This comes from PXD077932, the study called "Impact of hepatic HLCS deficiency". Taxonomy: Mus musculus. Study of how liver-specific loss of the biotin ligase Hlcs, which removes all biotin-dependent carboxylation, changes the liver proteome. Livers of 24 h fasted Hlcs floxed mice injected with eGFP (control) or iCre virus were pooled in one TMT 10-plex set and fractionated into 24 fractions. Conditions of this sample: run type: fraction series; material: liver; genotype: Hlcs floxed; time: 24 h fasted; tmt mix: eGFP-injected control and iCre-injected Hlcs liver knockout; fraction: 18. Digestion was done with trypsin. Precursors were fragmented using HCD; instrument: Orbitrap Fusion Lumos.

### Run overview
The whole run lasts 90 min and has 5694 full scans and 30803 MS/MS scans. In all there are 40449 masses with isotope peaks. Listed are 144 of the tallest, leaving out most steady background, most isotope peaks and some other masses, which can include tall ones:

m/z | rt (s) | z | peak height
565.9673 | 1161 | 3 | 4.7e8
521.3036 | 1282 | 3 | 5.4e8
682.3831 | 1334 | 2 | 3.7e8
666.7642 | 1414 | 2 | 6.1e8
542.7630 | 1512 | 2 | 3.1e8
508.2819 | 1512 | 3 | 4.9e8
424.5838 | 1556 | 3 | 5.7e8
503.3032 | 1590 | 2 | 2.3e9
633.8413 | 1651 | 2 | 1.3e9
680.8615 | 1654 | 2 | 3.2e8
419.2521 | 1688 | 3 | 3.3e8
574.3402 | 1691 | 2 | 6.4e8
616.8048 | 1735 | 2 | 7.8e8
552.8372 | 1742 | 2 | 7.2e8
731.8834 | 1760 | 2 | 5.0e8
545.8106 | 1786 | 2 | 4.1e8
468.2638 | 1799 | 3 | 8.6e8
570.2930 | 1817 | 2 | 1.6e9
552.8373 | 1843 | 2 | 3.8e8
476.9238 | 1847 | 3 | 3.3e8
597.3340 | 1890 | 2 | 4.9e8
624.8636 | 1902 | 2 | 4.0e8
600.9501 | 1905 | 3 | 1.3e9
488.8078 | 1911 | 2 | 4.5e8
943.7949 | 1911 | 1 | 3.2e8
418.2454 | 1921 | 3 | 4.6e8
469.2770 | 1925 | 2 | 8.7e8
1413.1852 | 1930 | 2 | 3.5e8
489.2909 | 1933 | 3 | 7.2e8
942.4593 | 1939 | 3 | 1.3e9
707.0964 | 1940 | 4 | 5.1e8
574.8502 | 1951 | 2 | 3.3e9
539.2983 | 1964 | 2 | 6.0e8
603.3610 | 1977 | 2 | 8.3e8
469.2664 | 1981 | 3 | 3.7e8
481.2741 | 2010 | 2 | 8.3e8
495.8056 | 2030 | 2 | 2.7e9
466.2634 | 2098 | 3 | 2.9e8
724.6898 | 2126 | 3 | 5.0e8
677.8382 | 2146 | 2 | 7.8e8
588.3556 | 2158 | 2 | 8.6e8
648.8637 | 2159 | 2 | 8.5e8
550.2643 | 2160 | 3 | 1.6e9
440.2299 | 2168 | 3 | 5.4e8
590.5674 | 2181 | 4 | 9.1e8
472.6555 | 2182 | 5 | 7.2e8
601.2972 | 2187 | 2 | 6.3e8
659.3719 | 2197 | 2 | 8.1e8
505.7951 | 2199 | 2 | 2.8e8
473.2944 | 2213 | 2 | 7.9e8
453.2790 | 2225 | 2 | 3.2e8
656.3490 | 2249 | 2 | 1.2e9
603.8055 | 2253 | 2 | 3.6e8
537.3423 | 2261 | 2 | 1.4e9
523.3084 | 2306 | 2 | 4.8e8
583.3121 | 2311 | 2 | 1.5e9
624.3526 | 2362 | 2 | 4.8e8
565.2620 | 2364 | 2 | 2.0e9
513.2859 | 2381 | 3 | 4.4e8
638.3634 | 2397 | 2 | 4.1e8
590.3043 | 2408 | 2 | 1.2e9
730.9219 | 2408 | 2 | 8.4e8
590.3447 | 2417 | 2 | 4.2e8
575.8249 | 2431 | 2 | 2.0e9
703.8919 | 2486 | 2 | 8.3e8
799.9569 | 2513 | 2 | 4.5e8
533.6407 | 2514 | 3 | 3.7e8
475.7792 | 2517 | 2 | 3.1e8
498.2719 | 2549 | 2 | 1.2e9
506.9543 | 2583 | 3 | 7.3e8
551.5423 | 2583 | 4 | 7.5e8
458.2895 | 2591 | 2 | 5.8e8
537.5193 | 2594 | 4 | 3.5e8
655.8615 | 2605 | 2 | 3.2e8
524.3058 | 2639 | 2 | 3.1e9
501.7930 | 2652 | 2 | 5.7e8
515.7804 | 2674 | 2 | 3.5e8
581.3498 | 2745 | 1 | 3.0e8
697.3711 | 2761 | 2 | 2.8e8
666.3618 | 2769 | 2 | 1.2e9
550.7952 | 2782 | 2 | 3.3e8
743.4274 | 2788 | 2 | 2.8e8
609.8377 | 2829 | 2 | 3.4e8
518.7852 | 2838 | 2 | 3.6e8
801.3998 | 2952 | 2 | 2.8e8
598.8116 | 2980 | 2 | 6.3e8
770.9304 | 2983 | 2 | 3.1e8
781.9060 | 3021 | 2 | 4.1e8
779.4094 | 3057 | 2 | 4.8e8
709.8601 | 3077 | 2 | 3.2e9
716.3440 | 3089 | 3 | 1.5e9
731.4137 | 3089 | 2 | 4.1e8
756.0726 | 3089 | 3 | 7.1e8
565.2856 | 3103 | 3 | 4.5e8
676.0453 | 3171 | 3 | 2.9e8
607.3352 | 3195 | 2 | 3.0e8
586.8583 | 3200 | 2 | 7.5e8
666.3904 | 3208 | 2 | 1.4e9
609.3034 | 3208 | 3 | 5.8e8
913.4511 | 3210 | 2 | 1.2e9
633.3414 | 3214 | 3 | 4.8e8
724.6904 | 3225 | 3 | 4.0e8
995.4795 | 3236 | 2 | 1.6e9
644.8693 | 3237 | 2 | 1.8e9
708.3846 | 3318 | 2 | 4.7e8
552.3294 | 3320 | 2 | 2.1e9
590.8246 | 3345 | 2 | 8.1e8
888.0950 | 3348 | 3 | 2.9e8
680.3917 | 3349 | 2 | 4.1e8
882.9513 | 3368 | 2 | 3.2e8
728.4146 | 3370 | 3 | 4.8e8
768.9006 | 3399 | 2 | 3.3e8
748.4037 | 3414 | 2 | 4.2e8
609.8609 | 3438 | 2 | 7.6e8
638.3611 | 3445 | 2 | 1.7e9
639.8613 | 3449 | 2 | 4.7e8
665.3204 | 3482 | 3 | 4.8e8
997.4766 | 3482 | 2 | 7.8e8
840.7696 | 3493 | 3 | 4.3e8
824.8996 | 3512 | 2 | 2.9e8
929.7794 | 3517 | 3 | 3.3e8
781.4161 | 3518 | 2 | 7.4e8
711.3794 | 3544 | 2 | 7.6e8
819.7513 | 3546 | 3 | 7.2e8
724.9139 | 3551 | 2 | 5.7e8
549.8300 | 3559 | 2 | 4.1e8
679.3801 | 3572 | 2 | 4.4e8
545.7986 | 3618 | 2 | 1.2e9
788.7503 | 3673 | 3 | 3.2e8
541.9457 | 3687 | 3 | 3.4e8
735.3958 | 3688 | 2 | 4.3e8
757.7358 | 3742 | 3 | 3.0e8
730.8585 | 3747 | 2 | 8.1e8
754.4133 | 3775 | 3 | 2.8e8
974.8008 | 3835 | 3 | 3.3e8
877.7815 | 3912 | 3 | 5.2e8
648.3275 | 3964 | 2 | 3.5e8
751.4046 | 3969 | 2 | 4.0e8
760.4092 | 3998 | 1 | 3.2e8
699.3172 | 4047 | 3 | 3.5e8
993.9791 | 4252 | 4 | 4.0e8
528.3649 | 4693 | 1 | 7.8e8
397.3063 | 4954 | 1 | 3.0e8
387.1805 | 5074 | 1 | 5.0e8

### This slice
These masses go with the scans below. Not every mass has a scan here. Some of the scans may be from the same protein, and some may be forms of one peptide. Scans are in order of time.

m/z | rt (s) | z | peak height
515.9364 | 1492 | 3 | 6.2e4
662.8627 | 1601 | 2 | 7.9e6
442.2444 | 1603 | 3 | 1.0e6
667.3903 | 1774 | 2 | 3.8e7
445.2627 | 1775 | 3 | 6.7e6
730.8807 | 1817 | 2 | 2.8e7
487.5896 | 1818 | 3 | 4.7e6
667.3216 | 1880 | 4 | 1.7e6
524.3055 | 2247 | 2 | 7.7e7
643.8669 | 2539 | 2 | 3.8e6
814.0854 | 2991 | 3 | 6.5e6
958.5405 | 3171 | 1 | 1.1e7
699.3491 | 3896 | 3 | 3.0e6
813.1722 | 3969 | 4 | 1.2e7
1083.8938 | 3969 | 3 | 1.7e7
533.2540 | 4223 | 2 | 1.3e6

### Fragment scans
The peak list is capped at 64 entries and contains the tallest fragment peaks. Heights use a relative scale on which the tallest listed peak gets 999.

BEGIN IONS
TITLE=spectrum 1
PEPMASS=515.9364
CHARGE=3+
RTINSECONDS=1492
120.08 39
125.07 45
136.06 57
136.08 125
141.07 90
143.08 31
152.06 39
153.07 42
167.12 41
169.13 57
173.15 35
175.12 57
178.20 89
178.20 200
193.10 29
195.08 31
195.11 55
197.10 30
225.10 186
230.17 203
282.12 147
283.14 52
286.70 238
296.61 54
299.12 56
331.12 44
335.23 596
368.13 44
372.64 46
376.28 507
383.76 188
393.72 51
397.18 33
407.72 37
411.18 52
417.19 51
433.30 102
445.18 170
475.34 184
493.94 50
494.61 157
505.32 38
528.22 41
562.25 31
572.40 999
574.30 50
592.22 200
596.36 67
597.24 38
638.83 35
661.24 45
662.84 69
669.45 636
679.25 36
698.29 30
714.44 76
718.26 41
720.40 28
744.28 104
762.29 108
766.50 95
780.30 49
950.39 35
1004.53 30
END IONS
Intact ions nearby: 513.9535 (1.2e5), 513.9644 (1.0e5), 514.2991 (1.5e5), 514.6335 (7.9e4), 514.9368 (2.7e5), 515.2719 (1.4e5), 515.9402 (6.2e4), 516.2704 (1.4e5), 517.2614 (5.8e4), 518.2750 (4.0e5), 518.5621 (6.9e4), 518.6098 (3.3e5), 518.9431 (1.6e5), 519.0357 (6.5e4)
First choice: SHGYM[Oxidation]STPPPVK[TMT6plex]
How sure: 0.99
Fragment matches:
- 136.08: Y immonium
- 167.12: internal PP-CO
- 195.11: internal PP
- 197.10: a2
- 225.10: b2
- 230.17: whole tag
- 282.12: b3
- 286.70: y3++
- 296.61: b5++
- 331.12: b6-H2O++
- 335.23: y4++
- 368.13: internal GYM[Oxidation]
- 376.28: y1
- 383.76: y5++
- 417.19: a4
- 445.18: b4
- 475.34: y2
- 494.61: precursor-CH4SO+++
- 528.22: b5-CH4SO
- 572.40: y3
- 592.22: b5
- 661.24: b6-H2O
- 669.45: y4
- 679.25: b6
- 762.29: b7-H2O
- 766.50: y5
- 780.30: b7

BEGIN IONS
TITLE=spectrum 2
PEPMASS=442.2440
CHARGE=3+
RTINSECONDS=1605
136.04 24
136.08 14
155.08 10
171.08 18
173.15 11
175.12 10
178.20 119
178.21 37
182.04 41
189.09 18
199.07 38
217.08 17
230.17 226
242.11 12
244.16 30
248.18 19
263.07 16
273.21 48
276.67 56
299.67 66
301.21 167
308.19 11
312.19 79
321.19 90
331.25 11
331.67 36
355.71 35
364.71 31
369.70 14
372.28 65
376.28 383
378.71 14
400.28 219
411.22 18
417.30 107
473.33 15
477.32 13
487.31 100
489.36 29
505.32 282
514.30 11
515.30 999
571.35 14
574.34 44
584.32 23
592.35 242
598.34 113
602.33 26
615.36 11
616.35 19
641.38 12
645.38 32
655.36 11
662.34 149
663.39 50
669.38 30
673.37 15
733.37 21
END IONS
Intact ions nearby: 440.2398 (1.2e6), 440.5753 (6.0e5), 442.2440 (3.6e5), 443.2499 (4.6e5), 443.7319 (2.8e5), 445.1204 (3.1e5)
First choice: [TMT6plex]-AVDM[Oxidation]ASEK[TMT6plex]
How sure: 0.99
Fragment matches:
- 189.09: internal SE-CO
- 199.07: internal SE-H2O
- 217.08: internal SE
- 230.17: whole tag
- 244.16: y2-H2O++
- 263.07: internal DM[Oxidation]
- 273.21: a1
- 301.21: b1
- 372.28: a2
- 376.28: y1
- 400.28: b2
- 487.31: a3
- 505.32: y2
- 515.30: b3
- 574.34: y3-H2O
- 592.35: y3
- 598.34: b4-CH4SO
- 645.38: y4-H2O
- 662.34: b4
- 663.39: y4
- 669.38: b5-CH4SO
- 733.37: b5

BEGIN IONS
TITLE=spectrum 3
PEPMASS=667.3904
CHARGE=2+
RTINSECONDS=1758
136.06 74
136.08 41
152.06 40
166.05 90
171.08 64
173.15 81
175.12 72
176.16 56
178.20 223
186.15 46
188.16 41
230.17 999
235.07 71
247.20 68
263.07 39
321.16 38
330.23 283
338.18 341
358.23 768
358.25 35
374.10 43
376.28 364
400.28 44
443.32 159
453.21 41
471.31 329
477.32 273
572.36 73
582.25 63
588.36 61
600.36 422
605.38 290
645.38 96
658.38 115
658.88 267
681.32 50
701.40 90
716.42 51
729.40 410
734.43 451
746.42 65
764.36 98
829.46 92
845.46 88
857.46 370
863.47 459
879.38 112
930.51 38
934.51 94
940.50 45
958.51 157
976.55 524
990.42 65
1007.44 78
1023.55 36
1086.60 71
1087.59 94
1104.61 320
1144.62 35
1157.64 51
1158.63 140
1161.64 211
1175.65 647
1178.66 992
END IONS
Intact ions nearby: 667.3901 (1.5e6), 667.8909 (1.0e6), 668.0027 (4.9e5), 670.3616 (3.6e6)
First choice: [TMT6plex]-QIEEQTK[TMT6plex]
How sure: 0.95
Fragment matches:
- 230.17: whole tag
- 330.23: a1
- 358.23: b1
- 376.28: y1
- 443.32: a2
- 471.31: b2
- 477.32: y2
- 572.36: a3
- 588.36: y3-NH3
- 600.36: b3
- 605.38: y3
- 658.38: precursor-H2O++
- 658.88: precursor-NH3++
- 701.40: a4
- 716.42: y4-H2O
- 729.40: b4
- 734.43: y4
- 829.46: a5
- 845.46: y5-H2O
- 857.46: b5
- 863.47: y5
- 930.51: a6
- 940.50: b6-H2O
- 958.51: b6
- 976.55: y6

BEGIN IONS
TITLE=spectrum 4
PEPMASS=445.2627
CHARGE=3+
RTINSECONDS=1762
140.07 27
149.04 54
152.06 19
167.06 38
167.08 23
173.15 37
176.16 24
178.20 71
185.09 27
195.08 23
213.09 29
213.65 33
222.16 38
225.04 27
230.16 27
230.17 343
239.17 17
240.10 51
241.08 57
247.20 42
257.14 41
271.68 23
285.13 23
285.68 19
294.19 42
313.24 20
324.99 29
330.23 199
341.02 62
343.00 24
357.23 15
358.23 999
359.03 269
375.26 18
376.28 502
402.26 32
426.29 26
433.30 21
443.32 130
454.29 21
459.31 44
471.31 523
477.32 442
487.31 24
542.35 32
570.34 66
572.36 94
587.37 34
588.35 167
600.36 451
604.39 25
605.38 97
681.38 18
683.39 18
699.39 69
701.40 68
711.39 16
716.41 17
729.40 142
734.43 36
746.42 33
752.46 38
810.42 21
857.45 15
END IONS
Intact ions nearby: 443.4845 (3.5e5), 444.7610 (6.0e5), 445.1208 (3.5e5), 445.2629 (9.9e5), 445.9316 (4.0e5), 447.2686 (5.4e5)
Same neutral mass as scan 3, at another charge and at about the same time. The peaks in common include scan 3's b2, b3, b4, b5, y1, y2, y3 and y4.
First choice: [TMT6plex]-QIEEQTK[TMT6plex]
How sure: 0.95
Fragment matches:
- 230.16: y2-H2O++
- 230.17: whole tag
- 239.17: y2++
- 294.19: y3-H2O++
- 330.23: a1
- 358.23: b1
- 376.28: y1
- 443.32: a2
- 454.29: b2-NH3
- 459.31: y2-H2O
- 471.31: b2
- 477.32: y2
- 572.36: a3
- 587.37: y3-H2O
- 588.35: y3-NH3
- 600.36: b3
- 605.38: y3
- 701.40: a4
- 711.39: b4-H2O
- 716.41: y4-H2O
- 729.40: b4
- 734.43: y4
- 857.45: b5

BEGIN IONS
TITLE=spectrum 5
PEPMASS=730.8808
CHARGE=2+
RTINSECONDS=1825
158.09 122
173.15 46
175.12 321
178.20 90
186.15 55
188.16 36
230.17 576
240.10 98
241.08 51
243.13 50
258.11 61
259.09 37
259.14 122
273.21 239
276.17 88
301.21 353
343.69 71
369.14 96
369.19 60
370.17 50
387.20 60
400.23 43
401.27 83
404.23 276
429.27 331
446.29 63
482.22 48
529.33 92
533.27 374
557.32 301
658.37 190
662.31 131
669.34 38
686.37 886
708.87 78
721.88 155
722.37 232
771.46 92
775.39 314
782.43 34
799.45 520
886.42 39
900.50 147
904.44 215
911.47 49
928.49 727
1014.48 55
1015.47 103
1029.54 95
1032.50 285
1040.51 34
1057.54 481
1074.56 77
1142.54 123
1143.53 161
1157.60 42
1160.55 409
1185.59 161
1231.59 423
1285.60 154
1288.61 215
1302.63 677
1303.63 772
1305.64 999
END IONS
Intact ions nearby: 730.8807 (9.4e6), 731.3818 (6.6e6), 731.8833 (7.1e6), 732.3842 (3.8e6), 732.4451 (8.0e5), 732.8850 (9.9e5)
First choice: [TMT6plex]-AQQELEEQTR
How sure: 0.99
Fragment matches:
- 158.09: y1-NH3
- 175.12: y1
- 230.17: whole tag
- 240.10: internal QE-H2O
- 241.08: internal EE-H2O
- 243.13: internal EL
- 258.11: internal QE
- 259.09: internal EE
- 259.14: y2-NH3
- 273.21: a1
- 276.17: y2
- 301.21: b1
- 387.20: y3-NH3
- 401.27: a2
- 404.23: y3
- 429.27: b2
- 529.33: a3
- 533.27: y4
- 557.32: b3
- 658.37: a4
- 662.31: y5
- 669.34: b4-NH3
- 686.37: b4
- 721.88: precursor-H2O++
- 722.37: precursor-NH3++
- 771.46: a5
- 775.39: y6
- 782.43: b5-NH3
- 799.45: b5
- 886.42: y7-H2O
- 900.50: a6
- 904.44: y7
- 911.47: b6-NH3
- 928.49: b6
- 1014.48: y8-H2O
- 1015.47: y8-NH3
- 1029.54: a7
- 1032.50: y8
- 1040.51: b7-NH3
- 1057.54: b7
- 1142.54: y9-H2O
- 1143.53: y9-NH3
- 1157.60: a8
- 1160.55: y9
- 1185.59: b8

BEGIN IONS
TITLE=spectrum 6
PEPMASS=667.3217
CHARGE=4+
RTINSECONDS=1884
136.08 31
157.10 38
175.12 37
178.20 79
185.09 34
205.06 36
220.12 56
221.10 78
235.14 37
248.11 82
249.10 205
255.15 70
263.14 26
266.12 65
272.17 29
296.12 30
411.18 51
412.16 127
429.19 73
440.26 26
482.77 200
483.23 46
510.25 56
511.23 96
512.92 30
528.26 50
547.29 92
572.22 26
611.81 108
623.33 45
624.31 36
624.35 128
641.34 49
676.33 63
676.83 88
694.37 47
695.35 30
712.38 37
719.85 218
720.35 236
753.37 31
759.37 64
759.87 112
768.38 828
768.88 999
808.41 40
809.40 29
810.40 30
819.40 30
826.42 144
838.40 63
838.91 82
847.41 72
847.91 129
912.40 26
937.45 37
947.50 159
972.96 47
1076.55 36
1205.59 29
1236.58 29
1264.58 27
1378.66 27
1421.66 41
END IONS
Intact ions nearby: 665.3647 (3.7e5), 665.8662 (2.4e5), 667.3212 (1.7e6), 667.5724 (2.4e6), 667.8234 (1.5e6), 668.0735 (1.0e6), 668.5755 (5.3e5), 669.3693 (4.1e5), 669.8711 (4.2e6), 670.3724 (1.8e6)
First choice: QHYVLAGGM[Oxidation]GTPSEEEPSRPSPAPR
How sure: 0.99
Fragment matches:
- 136.08: Y immonium
- 157.10: internal PS-CO
- 175.12: y1
- 185.09: internal PS
- 205.06: internal GM[Oxidation]
- 235.14: internal YV-CO
- 248.11: b2-H2O
- 249.10: b2-NH3
- 255.15: y2-NH3
- 263.14: internal YV
- 266.12: b2
- 272.17: y2
- 411.18: b3-H2O
- 412.16: b3-NH3
- 429.19: b3
- 440.26: y4
- 482.77: y9++
- 510.25: b4-H2O
- 511.23: b4-NH3
- 528.26: b4
- 547.29: y10++
- 572.22: internal PSEEE
- 611.81: y11++
- 623.33: b5-H2O
- 624.31: b5-NH3
- 624.35: y6
- 641.34: b5
- 676.33: y12++
- 676.83: y12++ M+1
- 694.37: b6-H2O
- 695.35: b6-NH3
- 712.38: b6
- 719.85: y13++
- 720.35: y13++ M+1
- 759.37: y14-H2O++
- 759.87: y14-H2O++ M+1
- 768.38: y14++
- 768.88: y14++ M+1
- 808.41: b8-H2O
- 809.40: b8-NH3
- 810.40: b8-NH3 M+1
- 826.42: b8
- 838.40: y16-H2O++
- 838.91: y16-H2O++ M+1
- 847.41: y16++
- 847.91: y16++ M+1
- 947.50: y9-NH3
- 1076.55: y10-NH3
- 1205.59: y11-NH3
- 1421.66: y13-NH3

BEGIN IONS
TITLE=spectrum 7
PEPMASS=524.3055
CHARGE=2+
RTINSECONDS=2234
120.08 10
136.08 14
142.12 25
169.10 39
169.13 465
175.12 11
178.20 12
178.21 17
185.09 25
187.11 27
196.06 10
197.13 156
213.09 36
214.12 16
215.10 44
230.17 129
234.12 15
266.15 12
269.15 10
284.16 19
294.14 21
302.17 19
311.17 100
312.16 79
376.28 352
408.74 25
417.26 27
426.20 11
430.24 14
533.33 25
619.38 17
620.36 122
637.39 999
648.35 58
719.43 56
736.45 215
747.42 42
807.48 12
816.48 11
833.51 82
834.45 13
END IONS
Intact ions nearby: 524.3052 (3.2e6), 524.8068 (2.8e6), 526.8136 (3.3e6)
First choice: VDPVNFK[TMT6plex]
How sure: 0.90
Fragment matches:
- 120.08: F immonium
- 169.13: internal PV-CO
- 185.09: internal DP-CO
- 187.11: a2
- 197.13: internal PV
- 213.09: internal DP
- 214.12: internal VN
- 215.10: b2
- 230.17: whole tag
- 284.16: a3
- 294.14: b3-H2O
- 311.17: internal PVN
- 312.16: b3
- 376.28: y1
- 408.74: y5-NH3++
- 417.26: y5++
- 426.20: internal DPVN
- 619.38: y3-H2O
- 620.36: y3-NH3
- 637.39: y3
- 719.43: y4-NH3
- 736.45: y4
- 816.48: y5-NH3
- 833.51: y5

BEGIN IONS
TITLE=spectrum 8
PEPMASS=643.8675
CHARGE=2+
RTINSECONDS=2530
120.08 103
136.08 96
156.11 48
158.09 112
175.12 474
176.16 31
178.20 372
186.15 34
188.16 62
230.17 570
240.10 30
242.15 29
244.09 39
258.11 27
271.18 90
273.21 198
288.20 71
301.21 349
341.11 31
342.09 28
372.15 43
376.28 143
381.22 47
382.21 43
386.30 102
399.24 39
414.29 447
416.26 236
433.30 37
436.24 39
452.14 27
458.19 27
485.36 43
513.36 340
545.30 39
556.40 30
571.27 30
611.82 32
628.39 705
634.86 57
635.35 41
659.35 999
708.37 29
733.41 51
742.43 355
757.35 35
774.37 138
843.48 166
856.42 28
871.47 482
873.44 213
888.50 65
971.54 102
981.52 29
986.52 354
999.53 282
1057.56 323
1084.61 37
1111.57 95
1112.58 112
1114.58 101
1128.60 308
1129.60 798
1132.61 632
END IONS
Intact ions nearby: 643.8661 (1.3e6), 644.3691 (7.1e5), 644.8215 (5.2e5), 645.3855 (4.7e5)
First choice: [TMT6plex]-ALVDNEQLR
How sure: 0.99
Fragment matches:
- 158.09: y1-NH3
- 175.12: y1
- 230.17: whole tag
- 240.10: internal EQ-H2O
- 242.15: internal QL
- 244.09: internal NE
- 258.11: internal EQ
- 271.18: y2-NH3
- 273.21: a1
- 288.20: y2
- 301.21: b1
- 372.15: internal NEQ
- 386.30: a2
- 399.24: y3-NH3
- 414.29: b2
- 416.26: y3
- 458.19: internal VDNE
- 485.36: a3
- 513.36: b3
- 545.30: y4
- 628.39: b4
- 634.86: precursor-H2O++
- 635.35: precursor-NH3++
- 659.35: y5
- 742.43: b5
- 757.35: y6-NH3
- 774.37: y6
- 843.48: a6
- 856.42: y7-NH3
- 871.47: b6
- 873.44: y7
- 971.54: a7
- 981.52: b7-H2O
- 986.52: y8
- 999.53: b7

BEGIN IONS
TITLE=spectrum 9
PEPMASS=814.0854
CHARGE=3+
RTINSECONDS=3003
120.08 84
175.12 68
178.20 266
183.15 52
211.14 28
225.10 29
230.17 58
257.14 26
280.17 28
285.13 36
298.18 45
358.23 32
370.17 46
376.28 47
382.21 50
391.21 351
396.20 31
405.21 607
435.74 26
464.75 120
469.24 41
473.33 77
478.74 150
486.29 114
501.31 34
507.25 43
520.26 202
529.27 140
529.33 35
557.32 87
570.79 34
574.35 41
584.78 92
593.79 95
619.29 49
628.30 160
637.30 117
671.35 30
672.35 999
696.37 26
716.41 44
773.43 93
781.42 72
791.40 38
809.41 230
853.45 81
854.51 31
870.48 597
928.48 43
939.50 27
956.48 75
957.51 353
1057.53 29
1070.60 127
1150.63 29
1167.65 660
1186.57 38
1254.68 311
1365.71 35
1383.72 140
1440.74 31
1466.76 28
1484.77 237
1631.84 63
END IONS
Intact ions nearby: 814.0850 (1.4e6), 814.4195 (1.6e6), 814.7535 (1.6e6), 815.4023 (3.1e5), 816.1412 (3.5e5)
First choice: [TMT6plex]-GAQADHFTESPLSPGSQVQVR
How sure: 0.99
Fragment matches:
- 120.08: F immonium
- 175.12: y1
- 183.15: internal PL-CO
- 211.14: internal PL
- 230.17: whole tag
- 257.14: internal HF-CO
- 280.17: internal SPL-H2O
- 285.13: internal HF
- 298.18: internal SPL
- 358.23: b2
- 370.17: internal PGSQ
- 396.20: b6-H2O++
- 405.21: b6++
- 435.74: y8++
- 469.24: internal PGSQV
- 478.74: b7++
- 486.29: b3
- 501.31: y4
- 520.26: b8-H2O++
- 529.27: b8++
- 529.33: a4
- 557.32: b4
- 584.78: b9-H2O++
- 593.79: b9++
- 628.30: b10-H2O++
- 637.30: b10++
- 672.35: b5
- 716.41: y6
- 773.43: y7
- 781.42: a6
- 791.40: b6-H2O
- 809.41: b6
- 853.45: y8-NH3
- 870.48: y8
- 928.48: a7
- 939.50: y9-H2O
- 956.48: b7
- 957.51: y9
- 1057.53: b8
- 1070.60: y10
- 1150.63: y11-NH3
- 1167.65: y11
- 1186.57: b9
- 1254.68: y12
- 1365.71: y13-H2O
- 1383.72: y13
- 1466.76: y14-H2O
- 1484.77: y14
- 1631.84: y15

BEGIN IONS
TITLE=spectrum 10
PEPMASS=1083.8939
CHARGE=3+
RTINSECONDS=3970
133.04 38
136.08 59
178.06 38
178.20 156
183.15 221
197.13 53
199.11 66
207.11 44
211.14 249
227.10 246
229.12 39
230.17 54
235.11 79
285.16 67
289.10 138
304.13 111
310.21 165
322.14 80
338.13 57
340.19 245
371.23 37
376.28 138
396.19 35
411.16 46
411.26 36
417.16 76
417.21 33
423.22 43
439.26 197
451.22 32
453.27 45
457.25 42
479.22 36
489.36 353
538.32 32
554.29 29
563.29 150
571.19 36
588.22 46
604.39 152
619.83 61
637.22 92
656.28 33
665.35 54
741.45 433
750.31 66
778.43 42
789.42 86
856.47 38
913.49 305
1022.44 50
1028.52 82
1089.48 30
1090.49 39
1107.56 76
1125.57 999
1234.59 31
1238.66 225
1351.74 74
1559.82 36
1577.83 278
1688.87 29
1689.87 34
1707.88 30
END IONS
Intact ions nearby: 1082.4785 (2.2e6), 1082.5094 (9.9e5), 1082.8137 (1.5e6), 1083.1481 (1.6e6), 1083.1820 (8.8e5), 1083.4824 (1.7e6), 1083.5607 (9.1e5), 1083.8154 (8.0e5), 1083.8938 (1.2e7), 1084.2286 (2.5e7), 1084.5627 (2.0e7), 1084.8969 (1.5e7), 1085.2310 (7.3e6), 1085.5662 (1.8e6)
First choice: YASIC[Carbamidomethyl]QQNGIVPIVEPEILPDGDHDLK[TMT6plex]
How sure: 0.99
Fragment matches:
- 133.04: C(cam) immonium
- 136.08: Y immonium
- 183.15: internal PI-CO
- 197.13: internal VP
- 199.11: internal EP-CO
- 207.11: a2
- 211.14: internal PI
- 227.10: internal EP
- 229.12: internal VE
- 230.17: whole tag
- 235.11: b2
- 285.16: internal NGI
- 289.10: internal C[Carbamidomethyl]Q
- 304.13: b3-H2O
- 310.21: internal IVP
- 322.14: b3
- 340.19: internal PEI
- 371.23: y4++
- 376.28: y1
- 417.16: internal C[Carbamidomethyl]QQ
- 417.21: b4-H2O
- 439.26: internal PIVE
- 453.27: internal PEIL
- 457.25: y6++
- 489.36: y2
- 554.29: y8-H2O++
- 563.29: y8++
- 604.39: y3
- 619.83: y9++
- 637.22: internal PDGDHD
- 665.35: internal PIVEPE
- 741.45: y4
- 789.42: y12++
- 856.47: y5
- 913.49: y6
- 1022.44: b9
- 1028.52: y7
- 1107.56: y8-H2O
- 1125.57: y8
- 1234.59: b11
- 1238.66: y9
- 1351.74: y10
- 1559.82: y12-H2O
- 1577.83: y12
- 1688.87: y13-H2O
- 1689.87: y13-H2O M+1

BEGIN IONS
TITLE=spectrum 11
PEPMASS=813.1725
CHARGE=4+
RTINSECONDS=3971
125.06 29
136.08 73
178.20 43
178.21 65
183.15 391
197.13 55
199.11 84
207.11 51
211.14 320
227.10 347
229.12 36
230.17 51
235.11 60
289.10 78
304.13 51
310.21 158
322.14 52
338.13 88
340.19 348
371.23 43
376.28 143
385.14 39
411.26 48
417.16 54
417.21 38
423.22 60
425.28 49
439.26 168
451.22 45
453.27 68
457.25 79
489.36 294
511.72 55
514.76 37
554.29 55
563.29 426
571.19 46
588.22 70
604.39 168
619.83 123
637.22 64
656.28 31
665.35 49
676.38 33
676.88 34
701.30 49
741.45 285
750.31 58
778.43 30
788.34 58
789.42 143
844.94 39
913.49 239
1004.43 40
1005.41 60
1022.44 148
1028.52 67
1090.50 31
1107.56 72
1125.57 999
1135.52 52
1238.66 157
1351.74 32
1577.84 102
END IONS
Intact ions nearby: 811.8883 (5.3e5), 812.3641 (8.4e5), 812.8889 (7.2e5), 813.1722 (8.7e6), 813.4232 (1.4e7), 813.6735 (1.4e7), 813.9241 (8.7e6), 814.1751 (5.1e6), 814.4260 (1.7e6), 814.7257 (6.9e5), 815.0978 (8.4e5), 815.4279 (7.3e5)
Same neutral mass as scan 10, in a different charge state and at about the same time. Recurring here: that scan's y7, y8, y8++, y9, y9++, y10, y12 and y12++.
First choice: YASIC[Carbamidomethyl]QQNGIVPIVEPEILPDGDHDLK[TMT6plex]
How sure: 0.99
Fragment matches:
- 136.08: Y immonium
- 183.15: internal PI-CO
- 197.13: internal VP
- 199.11: internal EP-CO
- 207.11: a2
- 211.14: internal PI
- 227.10: internal EP
- 229.12: internal VE
- 230.17: whole tag
- 235.11: b2
- 289.10: internal C[Carbamidomethyl]Q
- 304.13: b3-H2O
- 310.21: internal IVP
- 322.14: b3
- 340.19: internal PEI
- 371.23: y4++
- 376.28: y1
- 385.14: internal PDGD
- 417.16: internal C[Carbamidomethyl]QQ
- 417.21: b4-H2O
- 439.26: internal PIVE
- 453.27: internal PEIL
- 457.25: y6++
- 489.36: y2
- 514.76: y7++
- 554.29: y8-H2O++
- 563.29: y8++
- 604.39: y3
- 619.83: y9++
- 637.22: internal PDGDHD
- 665.35: internal PIVEPE
- 676.38: y10++
- 676.88: y10++ M+1
- 741.45: y4
- 789.42: y12++
- 844.94: y13-H2O++
- 913.49: y6
- 1004.43: b9-H2O
- 1005.41: b9-NH3
- 1022.44: b9
- 1028.52: y7
- 1107.56: y8-H2O
- 1125.57: y8
- 1135.52: b10
- 1238.66: y9
- 1351.74: y10
- 1577.84: y12

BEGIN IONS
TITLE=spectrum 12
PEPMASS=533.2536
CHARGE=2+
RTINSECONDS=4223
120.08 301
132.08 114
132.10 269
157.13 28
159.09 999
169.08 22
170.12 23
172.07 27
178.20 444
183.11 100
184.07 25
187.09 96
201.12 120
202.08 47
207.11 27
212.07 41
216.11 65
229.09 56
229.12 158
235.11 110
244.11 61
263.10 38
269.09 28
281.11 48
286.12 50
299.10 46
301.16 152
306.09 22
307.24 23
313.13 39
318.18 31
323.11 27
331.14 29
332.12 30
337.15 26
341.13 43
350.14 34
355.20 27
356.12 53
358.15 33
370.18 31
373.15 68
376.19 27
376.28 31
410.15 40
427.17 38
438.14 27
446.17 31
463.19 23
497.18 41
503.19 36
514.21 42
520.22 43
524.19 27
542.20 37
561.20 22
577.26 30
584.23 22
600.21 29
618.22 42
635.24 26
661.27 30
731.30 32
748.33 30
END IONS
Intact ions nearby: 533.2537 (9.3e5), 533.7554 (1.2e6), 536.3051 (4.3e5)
First choice: LDFSNNGWL
How sure: 0.98
Fragment matches:
- 120.08: F immonium
- 132.10: y1
- 159.09: W immonium
- 172.07: internal NG
- 184.07: internal SN-H2O
- 201.12: a2
- 202.08: internal SN
- 207.11: internal FS-CO
- 216.11: internal GW-CO
- 229.09: internal NN
- 229.12: b2
- 235.11: internal FS
- 244.11: internal GW
- 263.10: internal DF
- 286.12: internal NNG
- 318.18: y2
- 332.12: internal DFS-H2O
- 350.14: internal DFS
- 358.15: internal NGW
- 373.15: internal SNNG
- 376.19: b3
- 463.19: internal FSNN
- 577.26: b5
- 731.30: b7-NH3
- 748.33: b7

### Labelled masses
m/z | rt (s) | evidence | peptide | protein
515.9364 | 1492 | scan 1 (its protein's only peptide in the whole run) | SHGYM[Oxidation]STPPPVK[TMT6plex] | Fam210a (rests on one peptide)
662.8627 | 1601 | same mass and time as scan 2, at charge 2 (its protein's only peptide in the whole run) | [TMT6plex]-AVDM[Oxidation]ASEK[TMT6plex] | Sarnp (rests on one peptide)
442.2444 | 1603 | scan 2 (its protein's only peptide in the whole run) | [TMT6plex]-AVDM[Oxidation]ASEK[TMT6plex] | Sarnp (rests on one peptide)
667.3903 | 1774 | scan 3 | [TMT6plex]-QIEEQTK[TMT6plex] | Msn (or a close relative)
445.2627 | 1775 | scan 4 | [TMT6plex]-QIEEQTK[TMT6plex] | Msn (or a close relative)
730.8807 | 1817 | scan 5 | [TMT6plex]-AQQELEEQTR | Msn
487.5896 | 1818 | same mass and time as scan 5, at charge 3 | [TMT6plex]-AQQELEEQTR | Msn
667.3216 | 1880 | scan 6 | QHYVLAGGM[Oxidation]GTPSEEEPSRPSPAPR | Hip1r
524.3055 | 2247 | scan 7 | VDPVNFK[TMT6plex] | Hba (or a close relative)
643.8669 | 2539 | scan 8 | [TMT6plex]-ALVDNEQLR | Hip1r
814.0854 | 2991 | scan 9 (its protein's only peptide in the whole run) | [TMT6plex]-GAQADHFTESPLSPGSQVQVR | Aarsd1 (rests on one peptide)
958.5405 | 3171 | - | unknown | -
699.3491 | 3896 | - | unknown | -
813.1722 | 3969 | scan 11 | YASIC[Carbamidomethyl]QQNGIVPIVEPEILPDGDHDLK[TMT6plex] | Aldoa (or a close relative)
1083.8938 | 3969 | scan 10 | YASIC[Carbamidomethyl]QQNGIVPIVEPEILPDGDHDLK[TMT6plex] | Aldoa (or a close relative)
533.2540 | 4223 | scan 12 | LDFSNNGWL | Hoga1

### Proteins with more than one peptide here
- Scans 3, 4 and 5: 2 peptides of Moesin (Msn, P26041). These scans cover residues 353-359 and 361-370 of its 577 residues. 1 of the peptides could also come from a close relative.
- Scans 6 and 8: 2 peptides of Huntingtin-interacting protein 1-related protein (Hip1r, Q9JKY5). These scans cover residues 405-413 and 1007-1031 of its 1068 residues.